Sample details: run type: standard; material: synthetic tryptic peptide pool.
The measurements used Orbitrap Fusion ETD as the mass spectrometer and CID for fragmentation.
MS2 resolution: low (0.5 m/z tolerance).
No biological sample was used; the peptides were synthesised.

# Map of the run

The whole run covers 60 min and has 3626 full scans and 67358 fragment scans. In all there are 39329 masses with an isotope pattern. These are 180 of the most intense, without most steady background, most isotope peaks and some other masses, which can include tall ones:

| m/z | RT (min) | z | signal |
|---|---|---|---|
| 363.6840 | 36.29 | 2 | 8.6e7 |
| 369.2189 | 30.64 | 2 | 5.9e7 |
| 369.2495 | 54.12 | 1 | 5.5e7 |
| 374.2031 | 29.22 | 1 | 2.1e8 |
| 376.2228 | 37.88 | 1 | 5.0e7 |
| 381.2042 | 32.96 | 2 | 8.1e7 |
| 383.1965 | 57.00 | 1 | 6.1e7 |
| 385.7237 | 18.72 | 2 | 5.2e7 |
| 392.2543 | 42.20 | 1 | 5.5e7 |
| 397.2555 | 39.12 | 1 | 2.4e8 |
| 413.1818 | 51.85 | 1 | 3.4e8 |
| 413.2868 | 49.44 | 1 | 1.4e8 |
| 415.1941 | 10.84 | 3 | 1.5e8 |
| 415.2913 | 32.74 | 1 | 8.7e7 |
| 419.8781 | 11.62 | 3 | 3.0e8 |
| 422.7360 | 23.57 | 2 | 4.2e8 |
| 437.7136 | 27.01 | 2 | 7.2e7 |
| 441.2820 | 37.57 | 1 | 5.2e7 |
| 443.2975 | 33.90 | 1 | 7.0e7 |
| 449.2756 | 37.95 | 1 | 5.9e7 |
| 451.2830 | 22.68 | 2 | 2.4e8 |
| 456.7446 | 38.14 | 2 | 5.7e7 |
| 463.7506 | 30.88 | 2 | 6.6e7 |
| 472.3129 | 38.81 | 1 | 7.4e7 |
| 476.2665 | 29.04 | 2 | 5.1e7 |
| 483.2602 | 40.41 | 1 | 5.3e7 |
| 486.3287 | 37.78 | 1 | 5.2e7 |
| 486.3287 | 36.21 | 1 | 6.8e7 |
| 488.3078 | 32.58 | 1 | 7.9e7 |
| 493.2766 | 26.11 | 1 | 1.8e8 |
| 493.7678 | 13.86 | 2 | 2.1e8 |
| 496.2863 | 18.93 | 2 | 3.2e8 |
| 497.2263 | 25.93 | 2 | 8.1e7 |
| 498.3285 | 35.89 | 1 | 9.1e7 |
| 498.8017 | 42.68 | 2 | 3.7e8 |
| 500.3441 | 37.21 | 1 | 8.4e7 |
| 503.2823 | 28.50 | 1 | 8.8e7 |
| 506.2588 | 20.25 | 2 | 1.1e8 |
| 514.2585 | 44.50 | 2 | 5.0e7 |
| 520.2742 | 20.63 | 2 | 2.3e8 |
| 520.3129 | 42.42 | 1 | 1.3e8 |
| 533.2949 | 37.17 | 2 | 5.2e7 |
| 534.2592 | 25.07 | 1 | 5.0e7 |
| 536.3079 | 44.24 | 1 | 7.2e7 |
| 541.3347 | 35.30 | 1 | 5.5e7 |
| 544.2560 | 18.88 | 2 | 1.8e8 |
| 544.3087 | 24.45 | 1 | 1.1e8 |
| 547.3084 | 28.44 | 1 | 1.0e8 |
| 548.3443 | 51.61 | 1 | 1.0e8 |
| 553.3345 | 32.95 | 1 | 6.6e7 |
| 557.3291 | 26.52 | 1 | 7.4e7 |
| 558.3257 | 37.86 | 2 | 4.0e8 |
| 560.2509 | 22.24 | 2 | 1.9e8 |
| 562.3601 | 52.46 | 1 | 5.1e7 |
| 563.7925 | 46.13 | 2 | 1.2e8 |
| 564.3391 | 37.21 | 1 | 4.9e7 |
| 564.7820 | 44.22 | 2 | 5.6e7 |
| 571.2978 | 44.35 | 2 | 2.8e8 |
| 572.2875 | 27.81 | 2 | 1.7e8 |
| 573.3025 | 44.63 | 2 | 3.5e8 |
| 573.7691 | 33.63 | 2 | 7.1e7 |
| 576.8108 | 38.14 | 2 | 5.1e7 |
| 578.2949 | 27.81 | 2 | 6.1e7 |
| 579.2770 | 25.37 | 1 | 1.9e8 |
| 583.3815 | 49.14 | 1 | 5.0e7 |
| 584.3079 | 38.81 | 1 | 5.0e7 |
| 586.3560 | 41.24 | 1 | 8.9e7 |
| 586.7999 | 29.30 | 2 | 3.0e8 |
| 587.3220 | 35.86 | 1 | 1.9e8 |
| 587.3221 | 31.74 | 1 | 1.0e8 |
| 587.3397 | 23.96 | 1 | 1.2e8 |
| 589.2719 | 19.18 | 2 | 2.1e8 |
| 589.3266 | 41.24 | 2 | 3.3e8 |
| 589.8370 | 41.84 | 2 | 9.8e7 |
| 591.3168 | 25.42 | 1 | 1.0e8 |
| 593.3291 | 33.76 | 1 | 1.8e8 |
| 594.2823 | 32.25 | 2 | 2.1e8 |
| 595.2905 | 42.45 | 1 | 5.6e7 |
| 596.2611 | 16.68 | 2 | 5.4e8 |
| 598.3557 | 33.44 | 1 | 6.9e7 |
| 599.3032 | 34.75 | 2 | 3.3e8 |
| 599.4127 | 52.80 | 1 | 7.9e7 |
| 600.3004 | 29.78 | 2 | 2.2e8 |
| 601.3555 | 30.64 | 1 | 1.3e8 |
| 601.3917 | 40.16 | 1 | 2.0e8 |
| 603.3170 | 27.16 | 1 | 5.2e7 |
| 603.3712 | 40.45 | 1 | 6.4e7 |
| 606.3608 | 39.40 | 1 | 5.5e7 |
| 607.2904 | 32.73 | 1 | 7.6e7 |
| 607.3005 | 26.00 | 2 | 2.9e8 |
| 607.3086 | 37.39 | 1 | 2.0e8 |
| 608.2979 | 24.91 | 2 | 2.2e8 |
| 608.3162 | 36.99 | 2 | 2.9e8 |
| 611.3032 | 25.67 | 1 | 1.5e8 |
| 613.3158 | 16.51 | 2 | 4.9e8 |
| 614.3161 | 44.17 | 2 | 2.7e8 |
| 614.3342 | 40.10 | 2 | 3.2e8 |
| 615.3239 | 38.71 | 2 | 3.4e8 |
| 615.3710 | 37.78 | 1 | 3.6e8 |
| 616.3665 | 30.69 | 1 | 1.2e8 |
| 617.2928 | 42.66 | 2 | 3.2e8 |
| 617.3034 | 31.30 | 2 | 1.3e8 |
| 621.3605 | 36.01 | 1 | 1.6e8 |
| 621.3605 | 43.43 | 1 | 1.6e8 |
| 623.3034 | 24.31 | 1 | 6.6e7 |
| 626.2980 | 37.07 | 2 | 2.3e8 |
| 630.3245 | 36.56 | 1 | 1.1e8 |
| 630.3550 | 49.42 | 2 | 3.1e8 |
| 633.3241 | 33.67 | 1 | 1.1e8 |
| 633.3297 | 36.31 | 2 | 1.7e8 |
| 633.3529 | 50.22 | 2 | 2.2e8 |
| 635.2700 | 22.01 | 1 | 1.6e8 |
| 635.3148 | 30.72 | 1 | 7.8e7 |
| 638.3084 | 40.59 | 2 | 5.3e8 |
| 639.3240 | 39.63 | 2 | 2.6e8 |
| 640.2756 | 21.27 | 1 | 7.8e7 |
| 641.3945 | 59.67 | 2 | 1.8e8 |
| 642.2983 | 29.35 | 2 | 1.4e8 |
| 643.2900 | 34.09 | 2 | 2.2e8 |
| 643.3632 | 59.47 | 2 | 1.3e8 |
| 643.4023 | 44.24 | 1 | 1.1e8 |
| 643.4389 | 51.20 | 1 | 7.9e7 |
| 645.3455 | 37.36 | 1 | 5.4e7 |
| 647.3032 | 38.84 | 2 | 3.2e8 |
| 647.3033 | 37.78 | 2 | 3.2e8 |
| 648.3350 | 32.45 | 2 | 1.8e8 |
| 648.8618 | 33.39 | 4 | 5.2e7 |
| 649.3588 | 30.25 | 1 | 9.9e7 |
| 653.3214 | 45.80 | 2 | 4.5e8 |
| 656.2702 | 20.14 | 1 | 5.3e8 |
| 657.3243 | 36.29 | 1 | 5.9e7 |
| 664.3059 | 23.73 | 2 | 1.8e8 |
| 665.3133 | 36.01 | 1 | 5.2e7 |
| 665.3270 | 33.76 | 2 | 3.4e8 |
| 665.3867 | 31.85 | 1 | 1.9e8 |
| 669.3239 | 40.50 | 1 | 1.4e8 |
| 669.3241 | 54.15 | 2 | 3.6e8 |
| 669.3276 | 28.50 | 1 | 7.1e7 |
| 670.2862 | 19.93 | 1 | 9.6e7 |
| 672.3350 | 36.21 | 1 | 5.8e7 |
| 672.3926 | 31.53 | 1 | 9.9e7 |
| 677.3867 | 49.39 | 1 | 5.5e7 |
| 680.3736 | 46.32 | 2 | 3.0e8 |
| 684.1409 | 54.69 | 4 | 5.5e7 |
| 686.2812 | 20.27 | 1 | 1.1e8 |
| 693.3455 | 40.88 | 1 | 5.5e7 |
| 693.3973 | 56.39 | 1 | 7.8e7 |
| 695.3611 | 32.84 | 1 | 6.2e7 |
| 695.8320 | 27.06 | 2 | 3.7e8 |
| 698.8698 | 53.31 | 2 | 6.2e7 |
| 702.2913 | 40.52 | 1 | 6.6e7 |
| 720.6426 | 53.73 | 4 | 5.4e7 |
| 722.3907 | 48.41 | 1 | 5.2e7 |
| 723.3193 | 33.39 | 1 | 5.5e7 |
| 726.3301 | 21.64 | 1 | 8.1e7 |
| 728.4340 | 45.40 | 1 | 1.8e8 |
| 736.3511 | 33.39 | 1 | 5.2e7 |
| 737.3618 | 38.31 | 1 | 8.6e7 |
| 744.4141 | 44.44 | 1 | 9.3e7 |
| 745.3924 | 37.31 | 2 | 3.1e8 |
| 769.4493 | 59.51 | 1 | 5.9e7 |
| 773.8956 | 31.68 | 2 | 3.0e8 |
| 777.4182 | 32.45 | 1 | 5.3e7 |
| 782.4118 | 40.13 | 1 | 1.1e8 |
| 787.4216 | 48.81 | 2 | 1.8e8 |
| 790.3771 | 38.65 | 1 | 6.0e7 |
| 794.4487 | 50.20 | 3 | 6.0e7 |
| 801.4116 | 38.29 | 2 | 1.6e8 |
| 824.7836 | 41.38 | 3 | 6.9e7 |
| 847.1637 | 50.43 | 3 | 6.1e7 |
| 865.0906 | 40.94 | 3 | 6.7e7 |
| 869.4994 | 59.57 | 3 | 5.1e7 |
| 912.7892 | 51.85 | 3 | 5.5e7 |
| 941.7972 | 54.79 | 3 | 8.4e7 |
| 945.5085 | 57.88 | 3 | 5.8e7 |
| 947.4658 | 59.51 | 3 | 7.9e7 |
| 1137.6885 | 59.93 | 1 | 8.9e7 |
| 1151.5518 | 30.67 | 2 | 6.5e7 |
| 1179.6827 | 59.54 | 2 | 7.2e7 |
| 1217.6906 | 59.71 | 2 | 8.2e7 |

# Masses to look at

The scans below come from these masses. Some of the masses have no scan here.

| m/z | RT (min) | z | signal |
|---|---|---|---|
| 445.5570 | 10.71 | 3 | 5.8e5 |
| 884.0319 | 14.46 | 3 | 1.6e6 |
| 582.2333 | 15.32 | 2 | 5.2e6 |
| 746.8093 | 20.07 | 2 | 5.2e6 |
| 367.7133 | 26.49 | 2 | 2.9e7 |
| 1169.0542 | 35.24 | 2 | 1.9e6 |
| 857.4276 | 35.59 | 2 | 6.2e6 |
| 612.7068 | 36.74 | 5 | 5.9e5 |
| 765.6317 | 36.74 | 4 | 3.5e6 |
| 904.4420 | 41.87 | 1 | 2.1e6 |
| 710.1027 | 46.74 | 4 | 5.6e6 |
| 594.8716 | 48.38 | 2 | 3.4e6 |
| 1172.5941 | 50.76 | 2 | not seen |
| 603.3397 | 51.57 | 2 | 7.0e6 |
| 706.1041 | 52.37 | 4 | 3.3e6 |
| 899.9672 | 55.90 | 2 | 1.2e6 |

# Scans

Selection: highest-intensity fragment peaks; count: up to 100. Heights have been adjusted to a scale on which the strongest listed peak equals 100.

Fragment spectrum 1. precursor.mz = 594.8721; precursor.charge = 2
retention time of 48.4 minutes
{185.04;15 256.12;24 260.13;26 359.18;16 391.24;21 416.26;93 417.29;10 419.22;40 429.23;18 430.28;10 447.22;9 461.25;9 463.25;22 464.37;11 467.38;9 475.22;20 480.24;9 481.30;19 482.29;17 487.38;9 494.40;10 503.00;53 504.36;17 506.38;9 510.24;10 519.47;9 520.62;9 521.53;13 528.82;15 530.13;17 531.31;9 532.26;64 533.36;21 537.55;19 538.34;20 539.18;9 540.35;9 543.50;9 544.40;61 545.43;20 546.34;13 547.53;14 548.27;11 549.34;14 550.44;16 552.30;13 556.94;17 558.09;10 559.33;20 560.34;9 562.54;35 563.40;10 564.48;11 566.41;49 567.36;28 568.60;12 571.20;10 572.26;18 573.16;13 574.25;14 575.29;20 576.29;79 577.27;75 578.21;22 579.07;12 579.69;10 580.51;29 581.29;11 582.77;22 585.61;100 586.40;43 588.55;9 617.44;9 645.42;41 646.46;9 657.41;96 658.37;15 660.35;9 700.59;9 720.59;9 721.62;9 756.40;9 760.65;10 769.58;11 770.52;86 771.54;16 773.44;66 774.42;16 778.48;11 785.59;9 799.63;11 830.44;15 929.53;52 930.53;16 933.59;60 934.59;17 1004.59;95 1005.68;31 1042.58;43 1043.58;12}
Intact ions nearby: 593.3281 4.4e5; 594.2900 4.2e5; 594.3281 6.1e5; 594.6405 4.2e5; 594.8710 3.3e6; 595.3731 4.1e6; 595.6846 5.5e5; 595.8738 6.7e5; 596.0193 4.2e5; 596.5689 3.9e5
Peak annotations: 260.13 = y_2 +LK | 359.18 = y_3 +V | 416.26 = y_4 +G | 544.40 = y_5 +Q | 657.41 = y_6 +L | 770.52 = y_7 +I | 933.59 = y_8 +Y | 467.38 = y_8 2+ | 1004.59 = y_9 +A | 503.00 = y_9 2+ | 185.04 = b_2 +AI | 256.12 = b_3 +A | 419.22 = b_4 +Y | 532.26 = b_5 +I | 645.42 = b_6 +L | 773.44 = b_7 +Q | 830.44 = b_8 +G | 929.53 = b_9 +V | 1042.58 = b_10 +L | 756.40 = b_7-NH3 | 391.24 = a_4 | 585.61 = prec-H2O 2+ | 417.29 = y_4 M+1 | 533.36 = b_5 M+1 | 545.43 = y_5 M+1 | 646.46 = b_6 M+1 | 658.37 = y_6 M+1 | 771.54 = y_7 M+1 | 774.42 = b_7 M+1 | 930.53 = b_9 M+1 | 934.59 = y_8 M+1 | 1005.68 = y_9 M+1 | 1043.58 = b_10 M+1
Likeliest peptide: AIAYILQGVLK (99%)

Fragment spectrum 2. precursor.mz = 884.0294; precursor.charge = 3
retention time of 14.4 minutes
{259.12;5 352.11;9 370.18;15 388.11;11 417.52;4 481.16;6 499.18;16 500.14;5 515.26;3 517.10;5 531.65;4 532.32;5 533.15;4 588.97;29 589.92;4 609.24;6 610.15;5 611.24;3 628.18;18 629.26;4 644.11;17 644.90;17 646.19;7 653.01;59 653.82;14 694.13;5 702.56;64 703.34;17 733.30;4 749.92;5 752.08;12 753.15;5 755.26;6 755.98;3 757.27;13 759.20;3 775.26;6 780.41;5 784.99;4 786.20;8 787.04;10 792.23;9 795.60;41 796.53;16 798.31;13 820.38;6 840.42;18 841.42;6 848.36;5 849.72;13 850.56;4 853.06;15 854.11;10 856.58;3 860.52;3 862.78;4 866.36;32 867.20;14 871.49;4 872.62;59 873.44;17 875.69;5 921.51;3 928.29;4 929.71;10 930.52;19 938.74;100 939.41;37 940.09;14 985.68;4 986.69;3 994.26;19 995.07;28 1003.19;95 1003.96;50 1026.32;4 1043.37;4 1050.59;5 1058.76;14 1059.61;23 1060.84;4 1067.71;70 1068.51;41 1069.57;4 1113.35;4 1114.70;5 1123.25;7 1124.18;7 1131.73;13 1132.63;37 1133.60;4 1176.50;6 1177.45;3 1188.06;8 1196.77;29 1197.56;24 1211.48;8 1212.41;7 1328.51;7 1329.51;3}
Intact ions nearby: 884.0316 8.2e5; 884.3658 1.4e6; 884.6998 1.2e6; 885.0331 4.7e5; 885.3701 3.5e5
Peak annotations: 733.30 = y_6 | 1176.50 = y_10 | 588.97 = y_10 2+ | 653.01 = y_11 2+ +Q | 702.56 = y_12 2+ +V | 752.08 = y_13 2+ +V | 795.60 = y_14 2+ +S | 853.06 = y_15 2+ +D | 938.74 = y_17 2+ +NG | 1067.71 = y_19 2+ +EE | 1196.77 = y_21 2+ +EE | 798.31 = y_21 3+ | 259.12 = b_2 +EE | 388.11 = b_3 +E | 517.10 = b_4 +E | 775.26 = b_6 +EE | 370.18 = b_3-H2O | 499.18 = b_4-H2O | 757.27 = b_6-H2O | 928.29 = b_8-H2O | 1043.37 = b_9-H2O | 628.18 = b_5-H2O or y_5-H2O | 1003.19 = y_18 2+ or b_18 2+ | 1131.73 = b_20-H2O 2+ or y_20 2+ | 1177.45 = y_10 M+1
Likeliest peptide: EEEEEENGDSVVQNNNTSQM(+15.99)SHK (99%)

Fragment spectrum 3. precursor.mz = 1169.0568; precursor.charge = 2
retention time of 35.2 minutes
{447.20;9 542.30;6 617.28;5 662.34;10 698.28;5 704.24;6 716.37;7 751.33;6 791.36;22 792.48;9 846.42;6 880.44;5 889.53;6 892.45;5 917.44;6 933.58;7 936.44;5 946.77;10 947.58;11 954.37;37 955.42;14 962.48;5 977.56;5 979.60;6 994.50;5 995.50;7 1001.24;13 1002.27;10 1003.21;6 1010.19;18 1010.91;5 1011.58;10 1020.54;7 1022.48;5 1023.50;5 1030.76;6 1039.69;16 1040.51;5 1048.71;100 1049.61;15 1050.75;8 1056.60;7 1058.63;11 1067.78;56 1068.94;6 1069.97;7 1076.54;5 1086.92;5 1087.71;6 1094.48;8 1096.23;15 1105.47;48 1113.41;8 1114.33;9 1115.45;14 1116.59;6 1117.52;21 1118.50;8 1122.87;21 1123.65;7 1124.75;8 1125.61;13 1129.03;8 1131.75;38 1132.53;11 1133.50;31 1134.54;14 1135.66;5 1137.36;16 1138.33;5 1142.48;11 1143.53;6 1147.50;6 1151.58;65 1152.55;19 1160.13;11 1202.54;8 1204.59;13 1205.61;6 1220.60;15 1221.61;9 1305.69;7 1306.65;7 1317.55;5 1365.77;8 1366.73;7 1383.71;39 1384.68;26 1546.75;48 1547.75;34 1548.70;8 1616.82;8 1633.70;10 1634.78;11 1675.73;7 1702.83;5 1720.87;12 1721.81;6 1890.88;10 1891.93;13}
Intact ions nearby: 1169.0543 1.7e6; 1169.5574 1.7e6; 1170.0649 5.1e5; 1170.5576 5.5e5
Peak annotations: 447.20 = y_5 | 617.28 = y_7 +GL | 704.24 = y_8 +S | 791.36 = y_9 +S | 954.37 = y_10 +Y | 1117.52 = y_11 +Y | 1204.59 = y_12 +S | 1317.55 = y_13 +L | 1675.73 = y_17 | 1048.71 = y_21 2+ | 662.34 = b_6 | 846.42 = b_8 +PS | 933.58 = b_9 +S | 1020.54 = b_10 +S | 1133.50 = b_11 +L | 1220.60 = b_12 +S | 1383.71 = b_13 +Y | 1546.75 = b_14 +Y | 1633.70 = b_15 +S | 1720.87 = b_16 +S | 1890.88 = b_18 +GL | 1010.19 = b_19 2+ +Q | 1067.78 = b_20 2+ +D | 1096.23 = b_21 2+ +G | 1131.75 = b_22 2+ +A | 542.30 = y_6-H2O | 936.44 = y_10-H2O | 1039.69 = y_21-H2O 2+ | 1202.54 = b_12-H2O | 1365.77 = b_13-H2O | 1616.82 = b_15-NH3 | 1702.83 = b_16-H2O | 1160.13 = prec-H2O 2+ | 792.48 = y_9 M+1 | 955.42 = y_10 M+1 | 1118.50 = y_11 M+1 | 1134.54 = b_11 M+1 | 1205.61 = y_12 M+1 | 1221.61 = b_12 M+1 | 1384.68 = b_13 M+1 | 1547.75 = b_14 M+1 | 1634.78 = b_15 M+1 | 1721.81 = b_16 M+1 | 1891.93 = b_18 M+1
Likeliest peptide: LQPVHSPSSSLSYYSSGLQDGAG (99%)

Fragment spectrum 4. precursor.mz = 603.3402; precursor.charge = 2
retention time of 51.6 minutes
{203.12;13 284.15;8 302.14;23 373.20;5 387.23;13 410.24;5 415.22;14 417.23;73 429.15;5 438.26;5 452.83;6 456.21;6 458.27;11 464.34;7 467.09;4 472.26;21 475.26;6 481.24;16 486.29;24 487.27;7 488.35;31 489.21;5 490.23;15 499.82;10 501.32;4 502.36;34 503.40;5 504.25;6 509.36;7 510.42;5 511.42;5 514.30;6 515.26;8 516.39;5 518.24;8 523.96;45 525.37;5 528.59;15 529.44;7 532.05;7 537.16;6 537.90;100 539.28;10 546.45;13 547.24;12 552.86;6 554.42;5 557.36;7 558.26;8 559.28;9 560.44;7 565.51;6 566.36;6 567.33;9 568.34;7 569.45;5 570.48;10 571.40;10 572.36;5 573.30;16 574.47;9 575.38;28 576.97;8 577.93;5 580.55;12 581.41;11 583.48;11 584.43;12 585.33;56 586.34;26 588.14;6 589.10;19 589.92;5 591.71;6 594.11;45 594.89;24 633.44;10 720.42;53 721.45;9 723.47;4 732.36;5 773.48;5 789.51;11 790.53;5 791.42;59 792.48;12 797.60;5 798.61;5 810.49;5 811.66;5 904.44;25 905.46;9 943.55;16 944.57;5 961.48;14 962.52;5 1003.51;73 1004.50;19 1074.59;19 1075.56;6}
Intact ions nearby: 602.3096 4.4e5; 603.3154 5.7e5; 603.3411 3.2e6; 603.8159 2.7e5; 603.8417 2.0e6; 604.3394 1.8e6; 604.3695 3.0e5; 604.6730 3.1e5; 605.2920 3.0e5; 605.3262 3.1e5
Peak annotations: 203.12 = y_2 +AL | 417.23 = y_4 +DV | 573.30 = y_5 +R | 720.42 = y_6 +F | 791.42 = y_7 +A | 415.22 = b_4 | 486.29 = b_5 +A | 633.44 = b_6 +F | 789.51 = b_7 +R | 1003.51 = b_9 +DV | 502.36 = b_9 2+ | 773.48 = y_7-H2O | 387.23 = a_4 | 458.27 = a_5 | 302.14 = b_3 or y_3 | 537.90 = y_10 2+ or b_10 2+ | 904.44 = b_8 or y_8 | 1074.59 = y_10 or b_10 | 594.11 = prec-H2O 2+ | 487.27 = b_5 M+1 | 721.45 = y_6 M+1 | 790.53 = b_7 M+1 | 792.48 = y_7 M+1 | 1004.50 = b_9 M+1
Likeliest peptide: MGLLAFRDVAL (95%)

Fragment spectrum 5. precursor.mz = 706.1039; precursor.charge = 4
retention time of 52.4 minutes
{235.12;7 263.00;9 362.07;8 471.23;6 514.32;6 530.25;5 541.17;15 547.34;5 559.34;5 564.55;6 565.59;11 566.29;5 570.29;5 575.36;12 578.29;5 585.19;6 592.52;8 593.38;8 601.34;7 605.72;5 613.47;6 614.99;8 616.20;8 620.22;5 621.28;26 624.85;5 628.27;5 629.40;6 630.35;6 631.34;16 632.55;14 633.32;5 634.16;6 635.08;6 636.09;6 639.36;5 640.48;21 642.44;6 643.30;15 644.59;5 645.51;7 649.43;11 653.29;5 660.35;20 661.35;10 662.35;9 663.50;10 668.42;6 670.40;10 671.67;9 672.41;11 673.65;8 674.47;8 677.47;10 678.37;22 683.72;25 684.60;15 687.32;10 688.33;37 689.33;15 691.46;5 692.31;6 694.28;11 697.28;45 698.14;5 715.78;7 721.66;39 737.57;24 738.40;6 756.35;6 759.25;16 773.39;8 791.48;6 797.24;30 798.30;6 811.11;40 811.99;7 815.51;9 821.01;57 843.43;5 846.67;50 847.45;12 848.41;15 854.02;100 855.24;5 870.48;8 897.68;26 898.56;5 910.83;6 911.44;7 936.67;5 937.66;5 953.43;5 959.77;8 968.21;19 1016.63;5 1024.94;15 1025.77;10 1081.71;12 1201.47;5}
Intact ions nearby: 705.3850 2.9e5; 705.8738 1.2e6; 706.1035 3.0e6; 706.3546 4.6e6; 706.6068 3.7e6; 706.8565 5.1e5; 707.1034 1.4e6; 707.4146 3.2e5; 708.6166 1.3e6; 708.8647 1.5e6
Peak annotations: 629.40 = y_5 | 737.57 = y_12 2+ | 811.11 = y_13 2+ +F | 846.67 = y_14 2+ +A | 968.21 = y_16 2+ +NE | 1024.94 = y_17 2+ +N | 1081.71 = y_18 2+ +L | 721.66 = y_18 3+ | 759.25 = y_19 3+ +I | 821.01 = y_21 3+ +AN | 854.02 = y_22 3+ +V | 897.68 = y_23 3+ +M | 263.00 = b_2 +MM | 362.07 = b_3 +V | 547.34 = b_5 +AN | 660.35 = b_6 +I | 773.39 = b_7 +L | 1201.47 = b_11 | 530.25 = b_5-NH3 | 643.30 = b_6-NH3 | 756.35 = b_7-NH3 | 870.48 = b_8-NH3 | 235.12 = a_2 | 541.17 = y_13 3+ or y_4-NH3 | 797.24 = b_14 2+ or y_20 3+ | 661.35 = b_6 M+1
Likeliest peptide: MMVANILNNEAFMNQEITKAFHVR (99%)

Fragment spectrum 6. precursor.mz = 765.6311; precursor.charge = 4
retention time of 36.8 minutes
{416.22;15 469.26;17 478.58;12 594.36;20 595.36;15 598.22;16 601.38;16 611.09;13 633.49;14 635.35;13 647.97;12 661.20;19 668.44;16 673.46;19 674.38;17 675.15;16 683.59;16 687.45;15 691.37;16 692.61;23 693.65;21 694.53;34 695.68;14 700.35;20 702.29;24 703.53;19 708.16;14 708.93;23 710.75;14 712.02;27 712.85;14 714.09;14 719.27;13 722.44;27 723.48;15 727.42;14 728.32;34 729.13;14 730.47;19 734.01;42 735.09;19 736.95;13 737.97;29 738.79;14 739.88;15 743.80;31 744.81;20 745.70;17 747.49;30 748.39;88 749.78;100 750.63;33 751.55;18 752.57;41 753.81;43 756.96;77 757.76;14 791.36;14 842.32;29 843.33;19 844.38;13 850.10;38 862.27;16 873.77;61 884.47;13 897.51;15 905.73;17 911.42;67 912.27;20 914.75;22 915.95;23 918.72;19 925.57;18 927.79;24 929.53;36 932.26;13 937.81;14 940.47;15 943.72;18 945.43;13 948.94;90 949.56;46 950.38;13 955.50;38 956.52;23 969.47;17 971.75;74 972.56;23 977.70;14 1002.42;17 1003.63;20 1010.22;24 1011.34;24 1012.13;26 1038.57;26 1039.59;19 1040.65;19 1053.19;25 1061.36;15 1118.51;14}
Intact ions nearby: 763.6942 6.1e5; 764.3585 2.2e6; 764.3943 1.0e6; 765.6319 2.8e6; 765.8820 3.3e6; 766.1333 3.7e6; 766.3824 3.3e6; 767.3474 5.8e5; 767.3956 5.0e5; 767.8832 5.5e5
Peak annotations: 469.26 = y_4 | 598.22 = y_5 +E | 727.42 = y_6 +E | 842.32 = y_7 +D | 955.50 = y_8 +L | 1118.51 = y_9 +Y | 918.72 = y_15 2+ | 850.10 = y_20 3+ | 873.77 = y_21 3+ +A | 911.42 = y_22 3+ +L | 948.94 = y_23 3+ +L | 925.57 = b_8 | 1038.57 = b_9 +I | 743.80 = b_12 2+ +WNM(+15.99) | 971.75 = b_16 2+ | 1053.19 = b_17 2+ +Y | 843.33 = y_7 M+1 | 956.52 = y_8 M+1 | 1039.59 = b_9 M+1
Likeliest peptide: SQLLAHQFIWNM(+15.99)KTNIYLDEEGHQK (99%)

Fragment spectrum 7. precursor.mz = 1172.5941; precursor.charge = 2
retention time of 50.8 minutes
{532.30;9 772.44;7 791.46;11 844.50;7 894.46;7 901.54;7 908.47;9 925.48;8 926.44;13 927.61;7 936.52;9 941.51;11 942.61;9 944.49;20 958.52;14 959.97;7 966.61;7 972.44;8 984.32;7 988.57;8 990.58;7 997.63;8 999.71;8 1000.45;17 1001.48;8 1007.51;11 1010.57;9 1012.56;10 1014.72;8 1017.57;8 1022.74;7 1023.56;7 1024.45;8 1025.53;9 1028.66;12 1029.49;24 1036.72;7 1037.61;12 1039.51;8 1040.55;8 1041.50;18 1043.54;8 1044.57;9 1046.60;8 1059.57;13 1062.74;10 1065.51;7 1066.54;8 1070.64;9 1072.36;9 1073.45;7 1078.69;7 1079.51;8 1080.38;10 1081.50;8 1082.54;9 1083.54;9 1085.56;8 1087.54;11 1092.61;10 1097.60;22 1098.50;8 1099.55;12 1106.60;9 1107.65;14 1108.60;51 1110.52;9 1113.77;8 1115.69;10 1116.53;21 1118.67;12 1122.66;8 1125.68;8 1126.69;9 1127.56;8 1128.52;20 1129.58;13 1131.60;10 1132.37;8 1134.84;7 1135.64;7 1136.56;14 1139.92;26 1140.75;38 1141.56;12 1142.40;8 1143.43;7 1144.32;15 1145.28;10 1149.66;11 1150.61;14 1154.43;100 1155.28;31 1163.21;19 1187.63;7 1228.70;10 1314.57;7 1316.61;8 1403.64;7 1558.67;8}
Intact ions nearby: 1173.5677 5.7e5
Peak annotations: 532.30 = y_4 | 844.50 = y_7 +QIA | 958.52 = y_8 +N | 1029.49 = y_9 +A | 1116.53 = y_10 +S | 1187.63 = y_11 +A | 1316.61 = y_12 +E | 1558.67 = y_14 +LE | 908.47 = y_16 2+ +QE | 1028.66 = b_9 | 1228.70 = b_11 +EA | 941.51 = y_8-NH3 | 1012.56 = y_9-NH3 | 1099.55 = y_10-NH3 | 1010.57 = b_9-H2O | 1000.45 = a_9
Likeliest peptide: LQSSLQELEEASANQIADLER (90%)

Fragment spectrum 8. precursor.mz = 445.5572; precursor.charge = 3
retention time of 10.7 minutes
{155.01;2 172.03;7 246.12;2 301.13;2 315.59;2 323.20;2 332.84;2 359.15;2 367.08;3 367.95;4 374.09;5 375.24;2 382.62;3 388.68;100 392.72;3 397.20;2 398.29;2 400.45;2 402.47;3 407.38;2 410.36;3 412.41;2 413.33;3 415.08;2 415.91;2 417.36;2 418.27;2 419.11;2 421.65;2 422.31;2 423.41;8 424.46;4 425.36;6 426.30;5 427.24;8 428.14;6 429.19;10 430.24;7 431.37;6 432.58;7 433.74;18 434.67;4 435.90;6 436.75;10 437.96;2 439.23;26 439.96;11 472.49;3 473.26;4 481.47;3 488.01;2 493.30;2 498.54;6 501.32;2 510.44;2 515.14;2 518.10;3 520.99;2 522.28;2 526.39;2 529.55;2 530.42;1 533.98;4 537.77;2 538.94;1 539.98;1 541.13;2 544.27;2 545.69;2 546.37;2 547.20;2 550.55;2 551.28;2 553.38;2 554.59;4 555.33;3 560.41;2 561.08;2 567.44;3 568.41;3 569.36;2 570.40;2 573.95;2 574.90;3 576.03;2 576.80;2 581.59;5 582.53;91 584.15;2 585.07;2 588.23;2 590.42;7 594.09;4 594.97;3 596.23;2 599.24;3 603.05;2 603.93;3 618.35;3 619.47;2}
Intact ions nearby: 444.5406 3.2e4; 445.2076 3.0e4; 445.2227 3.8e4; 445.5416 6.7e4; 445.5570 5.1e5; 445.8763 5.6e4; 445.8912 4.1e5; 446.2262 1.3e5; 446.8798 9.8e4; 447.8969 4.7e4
Peak annotations: 374.09 = y_3 +QAR | 473.26 = y_4 +V | 582.53 = y_11 2+ | 388.68 = y_11 3+ | 172.03 = b_2 +GN | 375.24 = y_3 M+1
Likeliest peptide: GNPAGHAEQVQAR (99%)

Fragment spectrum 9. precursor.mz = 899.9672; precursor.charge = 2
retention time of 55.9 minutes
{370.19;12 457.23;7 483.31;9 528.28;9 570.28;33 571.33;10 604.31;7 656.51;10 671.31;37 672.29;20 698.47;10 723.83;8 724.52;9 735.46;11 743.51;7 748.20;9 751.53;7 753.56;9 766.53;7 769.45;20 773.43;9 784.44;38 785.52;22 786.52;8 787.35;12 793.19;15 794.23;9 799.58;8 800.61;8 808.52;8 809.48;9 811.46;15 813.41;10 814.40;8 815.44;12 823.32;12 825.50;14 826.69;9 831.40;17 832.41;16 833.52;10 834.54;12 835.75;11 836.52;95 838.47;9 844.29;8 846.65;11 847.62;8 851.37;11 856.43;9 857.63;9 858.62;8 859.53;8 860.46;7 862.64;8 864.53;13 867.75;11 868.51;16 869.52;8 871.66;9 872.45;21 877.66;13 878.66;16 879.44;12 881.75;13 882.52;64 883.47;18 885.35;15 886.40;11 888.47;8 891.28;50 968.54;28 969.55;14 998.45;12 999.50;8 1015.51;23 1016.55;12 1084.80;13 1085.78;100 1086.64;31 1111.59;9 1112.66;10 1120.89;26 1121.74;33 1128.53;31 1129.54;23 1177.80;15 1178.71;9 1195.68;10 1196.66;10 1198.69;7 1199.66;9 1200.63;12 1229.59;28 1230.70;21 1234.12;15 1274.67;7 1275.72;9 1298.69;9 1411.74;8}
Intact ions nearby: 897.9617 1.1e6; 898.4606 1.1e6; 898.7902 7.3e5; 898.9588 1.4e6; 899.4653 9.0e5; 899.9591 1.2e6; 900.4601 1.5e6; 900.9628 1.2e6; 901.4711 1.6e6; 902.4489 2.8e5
Peak annotations: 370.19 = y_3 +DVH | 483.31 = y_4 +L | 570.28 = y_5 +S | 671.31 = y_6 +T | 784.44 = y_7 +L | 968.54 = y_9 +AL | 1195.68 = y_11 +NL | 604.31 = b_5 | 831.40 = b_7 +NL | 1015.51 = b_9 +AL | 1128.53 = b_10 +L | 1229.59 = b_11 +T | 766.53 = y_7-H2O | 457.23 = b_4-H2O | 813.41 = b_7-H2O | 885.35 = b_8-NH3 | 998.45 = b_9-NH3 | 1111.59 = b_10-NH3 | 1298.69 = b_12-H2O | 1411.74 = b_13-H2O | 891.28 = prec-H2O 2+ | 571.33 = y_5 M+1 | 672.29 = y_6 M+1 | 785.52 = y_7 M+1 | 969.55 = y_9 M+1 | 999.50 = b_9-NH3 M+1 | 1016.55 = b_9 M+1 | 1129.54 = b_10 M+1 | 1230.70 = b_11 M+1
Likeliest peptide: DVM(+15.99)LENLALLTSLDVH (99%)

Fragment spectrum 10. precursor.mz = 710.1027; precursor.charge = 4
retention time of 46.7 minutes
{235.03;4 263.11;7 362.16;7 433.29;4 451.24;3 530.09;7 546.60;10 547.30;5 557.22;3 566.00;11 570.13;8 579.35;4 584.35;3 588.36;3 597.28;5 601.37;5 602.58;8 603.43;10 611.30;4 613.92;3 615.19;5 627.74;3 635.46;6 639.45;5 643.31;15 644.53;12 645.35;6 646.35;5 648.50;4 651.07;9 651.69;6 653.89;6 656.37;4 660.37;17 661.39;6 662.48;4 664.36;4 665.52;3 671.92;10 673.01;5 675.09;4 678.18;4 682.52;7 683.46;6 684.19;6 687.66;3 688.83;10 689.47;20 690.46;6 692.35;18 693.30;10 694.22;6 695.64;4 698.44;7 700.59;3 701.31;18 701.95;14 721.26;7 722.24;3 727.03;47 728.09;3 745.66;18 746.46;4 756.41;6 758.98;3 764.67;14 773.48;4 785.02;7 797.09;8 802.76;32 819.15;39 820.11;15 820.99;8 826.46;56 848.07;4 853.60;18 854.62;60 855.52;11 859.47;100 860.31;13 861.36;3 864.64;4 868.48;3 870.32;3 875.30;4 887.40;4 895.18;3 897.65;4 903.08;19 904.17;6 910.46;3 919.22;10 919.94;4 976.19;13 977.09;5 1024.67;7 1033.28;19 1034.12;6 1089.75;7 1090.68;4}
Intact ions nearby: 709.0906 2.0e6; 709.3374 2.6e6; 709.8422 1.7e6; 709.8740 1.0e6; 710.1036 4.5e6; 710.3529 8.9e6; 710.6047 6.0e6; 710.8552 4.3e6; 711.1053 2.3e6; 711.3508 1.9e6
Relative to scan 5, this peptide measures about 16.00 Da heavier. Recurring here: scan 5's b_2, b_3, b_5, b_6 and b_7. Moved by the same mass, divided by the ion's charge: that scan's y_12 2+ to 745.66, y_13 2+ to 819.15, y_14 2+ to 854.62, y_16 2+ to 976.19, y_17 2+ to 1033.28.
Peak annotations: 671.92 = y_11 2+ | 745.66 = y_12 2+ +M(+15.99) | 819.15 = y_13 2+ +F | 546.60 = y_13 3+ | 854.62 = y_14 2+ +A | 570.13 = y_14 3+ | 919.22 = y_15 2+ +E | 976.19 = y_16 2+ +N | 651.07 = y_16 3+ | 1033.28 = y_17 2+ +N | 727.03 = y_18 3+ +L | 764.67 = y_19 3+ +I | 802.76 = y_20 3+ +N | 826.46 = y_21 3+ +A | 903.08 = y_23 3+ +MV | 263.11 = b_2 +MM | 362.16 = b_3 +V | 433.29 = b_4 +A | 547.30 = b_5 +N | 660.37 = b_6 +I | 773.48 = b_7 +L | 887.40 = b_8 +N | 566.00 = b_10 2+ +NE | 643.31 = b_6-NH3 | 859.47 = y_22 3+ or a_8 | 661.39 = b_6 M+1
Likeliest peptide: MMVANILNNEAFM(+15.99)NQEITKAFHVR (99%)

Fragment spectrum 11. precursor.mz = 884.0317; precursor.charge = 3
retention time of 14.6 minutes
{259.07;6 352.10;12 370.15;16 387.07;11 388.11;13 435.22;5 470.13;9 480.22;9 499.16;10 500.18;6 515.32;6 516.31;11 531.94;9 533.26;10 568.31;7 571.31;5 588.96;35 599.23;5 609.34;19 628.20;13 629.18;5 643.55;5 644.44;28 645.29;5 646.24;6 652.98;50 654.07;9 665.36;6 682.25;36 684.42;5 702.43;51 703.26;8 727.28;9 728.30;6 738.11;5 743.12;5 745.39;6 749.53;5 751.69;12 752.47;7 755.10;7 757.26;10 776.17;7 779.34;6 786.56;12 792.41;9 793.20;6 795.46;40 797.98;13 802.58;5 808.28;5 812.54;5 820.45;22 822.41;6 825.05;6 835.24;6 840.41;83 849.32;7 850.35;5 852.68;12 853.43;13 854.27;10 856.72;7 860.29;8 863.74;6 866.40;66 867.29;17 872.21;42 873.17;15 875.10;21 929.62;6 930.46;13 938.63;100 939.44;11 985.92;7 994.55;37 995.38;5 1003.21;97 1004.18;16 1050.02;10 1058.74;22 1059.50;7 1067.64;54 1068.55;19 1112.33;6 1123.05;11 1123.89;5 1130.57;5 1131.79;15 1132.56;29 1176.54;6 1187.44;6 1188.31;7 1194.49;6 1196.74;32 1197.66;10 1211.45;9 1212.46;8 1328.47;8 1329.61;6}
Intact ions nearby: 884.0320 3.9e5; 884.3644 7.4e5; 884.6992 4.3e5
Same precursor as scan 2 and at about the same time. The peaks in common include that scan's y_10 2+, y_11 2+, y_12 2+, y_13 2+, y_14 2+, y_17 2+, y_19 2+ and y_21 2+.
Peak annotations: 531.94 = y_9 2+ | 1176.54 = y_10 +N | 588.96 = y_10 2+ | 652.98 = y_11 2+ +Q | 702.43 = y_12 2+ +V | 751.69 = y_13 2+ +V | 795.46 = y_14 2+ +S | 938.63 = y_17 2+ +NGD | 1067.64 = y_19 2+ +EE | 1196.74 = y_21 2+ +EE | 259.07 = b_2 +EE | 388.11 = b_3 +E | 1123.05 = y_20-H2O 2+ | 370.15 = b_3-H2O | 499.16 = b_4-H2O | 757.26 = b_6-H2O | 1328.47 = b_12-H2O | 628.20 = b_5-H2O or y_5-H2O | 1003.21 = y_18 2+ or b_18 2+ | 1329.61 = b_12-H2O M+1
Likeliest peptide: EEEEEENGDSVVQNNNTSQM(+15.99)SHK (98%)

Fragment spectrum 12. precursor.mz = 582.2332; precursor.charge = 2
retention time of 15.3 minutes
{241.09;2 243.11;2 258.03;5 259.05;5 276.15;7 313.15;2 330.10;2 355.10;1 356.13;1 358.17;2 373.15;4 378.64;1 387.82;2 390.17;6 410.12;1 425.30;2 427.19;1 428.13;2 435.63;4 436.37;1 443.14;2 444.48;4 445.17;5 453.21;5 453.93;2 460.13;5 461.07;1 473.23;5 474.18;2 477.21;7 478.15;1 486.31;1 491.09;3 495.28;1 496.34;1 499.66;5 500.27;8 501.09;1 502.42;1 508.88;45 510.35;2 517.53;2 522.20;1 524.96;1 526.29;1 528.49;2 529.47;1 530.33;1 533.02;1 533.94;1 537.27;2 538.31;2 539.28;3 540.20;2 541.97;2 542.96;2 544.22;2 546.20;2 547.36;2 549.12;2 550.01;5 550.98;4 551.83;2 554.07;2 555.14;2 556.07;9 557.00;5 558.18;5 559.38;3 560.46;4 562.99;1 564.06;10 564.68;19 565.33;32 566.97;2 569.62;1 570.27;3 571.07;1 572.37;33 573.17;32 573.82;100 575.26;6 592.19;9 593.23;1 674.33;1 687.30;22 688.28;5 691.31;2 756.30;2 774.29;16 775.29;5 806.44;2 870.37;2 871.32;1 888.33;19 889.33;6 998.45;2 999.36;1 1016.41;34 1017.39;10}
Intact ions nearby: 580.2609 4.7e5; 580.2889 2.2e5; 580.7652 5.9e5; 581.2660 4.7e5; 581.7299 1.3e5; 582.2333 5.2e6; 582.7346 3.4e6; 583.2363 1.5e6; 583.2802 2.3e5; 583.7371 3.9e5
Peak annotations: 276.15 = y_2 +QE | 390.17 = y_3 +N | 477.21 = y_4 +S | 592.19 = y_5 +D | 691.31 = y_6 +V | 473.23 = b_4 | 572.37 = b_5 +V | 687.30 = b_6 +D | 774.29 = b_7 +S | 888.33 = b_8 +N | 1016.41 = b_9 +Q | 508.88 = b_9 2+ | 258.03 = y_2-H2O | 373.15 = y_3-NH3 | 460.13 = y_4-NH3 | 575.26 = y_5-NH3 | 330.10 = a_3 | 445.17 = a_4 | 461.07 = y_4-NH3 M+1 | 474.18 = b_4 M+1 | 478.15 = y_4 M+1 | 593.23 = y_5 M+1 | 688.28 = b_6 M+1 | 775.29 = b_7 M+1 | 889.33 = b_8 M+1 | 1017.39 = b_9 M+1
Likeliest peptide: HGYDVDSNQE (99%)

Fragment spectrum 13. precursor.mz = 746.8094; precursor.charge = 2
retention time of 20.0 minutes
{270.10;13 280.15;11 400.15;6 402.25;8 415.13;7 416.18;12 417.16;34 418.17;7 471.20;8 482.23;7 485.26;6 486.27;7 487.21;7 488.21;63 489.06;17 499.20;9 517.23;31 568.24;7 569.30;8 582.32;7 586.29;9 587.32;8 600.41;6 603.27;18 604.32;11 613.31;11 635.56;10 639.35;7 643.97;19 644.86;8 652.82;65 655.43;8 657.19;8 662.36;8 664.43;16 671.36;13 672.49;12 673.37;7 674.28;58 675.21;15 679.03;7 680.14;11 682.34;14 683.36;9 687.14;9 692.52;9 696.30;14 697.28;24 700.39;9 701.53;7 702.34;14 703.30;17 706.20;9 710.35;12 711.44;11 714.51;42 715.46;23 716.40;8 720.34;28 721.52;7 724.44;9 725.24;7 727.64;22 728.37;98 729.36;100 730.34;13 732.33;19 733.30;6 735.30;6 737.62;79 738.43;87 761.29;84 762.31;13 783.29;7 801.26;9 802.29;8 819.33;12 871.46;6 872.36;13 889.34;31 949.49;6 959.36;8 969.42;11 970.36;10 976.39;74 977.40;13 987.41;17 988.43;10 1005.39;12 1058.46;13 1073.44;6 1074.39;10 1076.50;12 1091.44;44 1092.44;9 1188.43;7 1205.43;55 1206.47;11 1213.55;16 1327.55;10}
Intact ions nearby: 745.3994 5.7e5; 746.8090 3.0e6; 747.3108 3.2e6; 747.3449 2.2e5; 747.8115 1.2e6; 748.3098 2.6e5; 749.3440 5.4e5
Peak annotations: 280.15 = y_2 +NM(+15.99) | 417.16 = y_3 +H | 488.21 = y_4 +A | 674.28 = y_5 +W | 761.29 = y_6 +S | 889.34 = y_7 +Q | 976.39 = y_8 +S | 1091.44 = y_9 +D | 1205.43 = y_10 +N | 603.27 = y_10 2+ | 652.82 = y_11 2+ +V | 696.30 = y_12 2+ +S | 402.25 = b_4 | 517.23 = b_5 +D | 732.33 = b_7 +SQ | 819.33 = b_8 +S | 1005.39 = b_9 +W | 1076.50 = b_10 +A | 1213.55 = b_11 +H | 1327.55 = b_12 +N | 400.15 = y_3-NH3 | 471.20 = y_4-NH3 | 657.19 = y_5-NH3 | 871.46 = y_7-H2O | 872.36 = y_7-NH3 | 959.36 = y_8-NH3 | 1073.44 = y_9-H2O | 1074.39 = y_9-NH3 | 1188.43 = y_10-NH3 | 270.10 = b_3-H2O | 499.20 = b_5-H2O | 586.29 = b_6-H2O | 801.26 = b_8-H2O | 987.41 = b_9-H2O | 1058.46 = b_10-H2O | 737.62 = prec-H2O 2+ | 418.17 = y_3 M+1 | 489.06 = y_4 M+1 | 675.21 = y_5 M+1 | 733.30 = b_7 M+1 | 762.31 = y_6 M+1 | 977.40 = y_8 M+1 | 1092.44 = y_9 M+1 | 1206.47 = y_10 M+1
Likeliest peptide: TSVNDSQSWAHNM(+15.99) (99%)

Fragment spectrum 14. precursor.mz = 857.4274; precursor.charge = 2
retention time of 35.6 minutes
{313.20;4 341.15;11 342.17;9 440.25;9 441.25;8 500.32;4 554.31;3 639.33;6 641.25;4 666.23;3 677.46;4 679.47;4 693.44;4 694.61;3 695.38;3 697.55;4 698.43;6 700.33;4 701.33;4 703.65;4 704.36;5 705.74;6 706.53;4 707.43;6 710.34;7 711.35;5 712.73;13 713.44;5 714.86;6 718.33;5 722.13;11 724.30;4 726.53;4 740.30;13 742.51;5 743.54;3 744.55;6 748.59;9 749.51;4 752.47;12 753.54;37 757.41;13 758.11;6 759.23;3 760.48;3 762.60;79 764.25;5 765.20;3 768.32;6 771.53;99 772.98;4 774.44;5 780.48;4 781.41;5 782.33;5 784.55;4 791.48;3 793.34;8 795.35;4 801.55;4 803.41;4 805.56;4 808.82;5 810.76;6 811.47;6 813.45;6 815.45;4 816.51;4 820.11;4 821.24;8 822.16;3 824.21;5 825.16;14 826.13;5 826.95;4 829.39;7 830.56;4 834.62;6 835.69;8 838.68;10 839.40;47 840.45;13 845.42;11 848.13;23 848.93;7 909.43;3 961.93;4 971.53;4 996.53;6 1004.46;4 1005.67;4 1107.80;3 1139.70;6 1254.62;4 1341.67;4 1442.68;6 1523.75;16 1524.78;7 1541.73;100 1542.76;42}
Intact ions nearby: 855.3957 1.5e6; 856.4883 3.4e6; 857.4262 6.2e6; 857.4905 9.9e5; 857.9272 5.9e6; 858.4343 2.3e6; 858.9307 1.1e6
Peak annotations: 710.34 = y_7 | 781.41 = y_8 +A | 909.43 = y_9 +Q | 996.53 = y_10 +S | 793.34 = y_15 2+ | 718.33 = b_6 | 805.56 = b_7 +S | 1004.46 = b_9 +QA | 1254.62 = b_11 +HL | 1341.67 = b_12 +S | 1442.68 = b_13 +T | 722.13 = b_13 2+ | 1541.73 = b_14 +V | 771.53 = b_14 2+ | 500.32 = b_4-H2O | 700.33 = b_6-H2O | 1523.75 = b_14-H2O | 762.60 = b_14-H2O 2+ | 848.13 = prec-H2O 2+ | 1542.76 = b_14 M+1
Likeliest peptide: EQIFEASQAHLSTVPG (99%)

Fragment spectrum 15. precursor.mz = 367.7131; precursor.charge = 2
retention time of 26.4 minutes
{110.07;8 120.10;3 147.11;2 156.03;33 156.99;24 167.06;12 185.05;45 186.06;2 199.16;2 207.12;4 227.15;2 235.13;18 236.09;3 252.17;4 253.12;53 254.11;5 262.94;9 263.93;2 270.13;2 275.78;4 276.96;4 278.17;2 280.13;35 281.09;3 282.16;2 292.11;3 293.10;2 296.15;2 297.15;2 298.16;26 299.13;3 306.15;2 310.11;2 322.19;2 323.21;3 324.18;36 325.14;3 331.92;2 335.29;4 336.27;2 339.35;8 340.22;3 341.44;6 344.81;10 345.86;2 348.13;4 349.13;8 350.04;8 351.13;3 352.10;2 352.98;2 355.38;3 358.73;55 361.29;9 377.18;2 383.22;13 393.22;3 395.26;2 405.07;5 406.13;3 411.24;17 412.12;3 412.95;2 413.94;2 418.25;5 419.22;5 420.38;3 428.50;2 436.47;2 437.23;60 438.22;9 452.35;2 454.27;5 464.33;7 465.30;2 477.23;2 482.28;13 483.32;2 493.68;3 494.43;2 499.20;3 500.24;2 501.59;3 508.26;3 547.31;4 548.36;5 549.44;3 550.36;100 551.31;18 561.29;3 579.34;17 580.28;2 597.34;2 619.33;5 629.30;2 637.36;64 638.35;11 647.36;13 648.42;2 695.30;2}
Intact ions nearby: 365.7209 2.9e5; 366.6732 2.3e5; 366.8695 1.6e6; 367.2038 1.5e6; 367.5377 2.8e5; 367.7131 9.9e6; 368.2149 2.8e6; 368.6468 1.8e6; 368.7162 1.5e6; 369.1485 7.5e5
Peak annotations: 156.03 = y_1 +H | 253.12 = y_2 +P | 324.18 = y_3 +A | 437.23 = y_4 +L | 550.36 = y_5 +L | 637.36 = y_6 +S | 185.05 = b_2 +PS | 298.16 = b_3 +L | 411.24 = b_4 +L | 482.28 = b_5 +A | 579.34 = b_6 +P | 235.13 = y_2-H2O | 306.15 = y_3-H2O | 619.33 = y_6-H2O | 167.06 = b_2-H2O | 280.13 = b_3-H2O | 393.22 = b_4-H2O | 464.33 = b_5-H2O | 561.29 = b_6-H2O | 270.13 = a_3 | 383.22 = a_4 | 358.73 = prec-H2O 2+ | 110.07 = imm H | 412.12 = b_4 M+1 | 438.22 = y_4 M+1 | 465.30 = b_5-H2O M+1 | 483.32 = b_5 M+1 | 551.31 = y_5 M+1 | 580.28 = b_6 M+1 | 638.35 = y_6 M+1
Likeliest peptide: PSLLAPH (60%); alternatively PSLLAHP (30%)
Another sequence also explains some of the peaks.

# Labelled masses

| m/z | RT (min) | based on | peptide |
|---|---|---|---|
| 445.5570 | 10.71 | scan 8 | GNPAGHAEQVQAR |
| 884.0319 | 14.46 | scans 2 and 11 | EEEEEENGDSVVQNNNTSQM(+15.99)SHK |
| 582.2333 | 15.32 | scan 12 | HGYDVDSNQE |
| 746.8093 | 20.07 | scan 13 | TSVNDSQSWAHNM(+15.99) |
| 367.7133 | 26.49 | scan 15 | PSLLAPH (uncertain) |
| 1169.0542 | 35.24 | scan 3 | LQPVHSPSSSLSYYSSGLQDGAG |
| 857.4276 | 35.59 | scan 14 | EQIFEASQAHLSTVPG |
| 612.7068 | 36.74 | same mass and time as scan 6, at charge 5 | SQLLAHQFIWNM(+15.99)KTNIYLDEEGHQK |
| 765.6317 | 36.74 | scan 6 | SQLLAHQFIWNM(+15.99)KTNIYLDEEGHQK |
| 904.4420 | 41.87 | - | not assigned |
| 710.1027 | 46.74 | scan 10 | MMVANILNNEAFM(+15.99)NQEITKAFHVR |
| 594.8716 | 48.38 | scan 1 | AIAYILQGVLK |
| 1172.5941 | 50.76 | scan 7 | LQSSLQELEEASANQIADLER |
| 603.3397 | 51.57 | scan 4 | MGLLAFRDVAL |
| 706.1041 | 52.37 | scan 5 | MMVANILNNEAFMNQEITKAFHVR |
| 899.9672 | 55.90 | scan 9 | DVM(+15.99)LENLALLTSLDVH |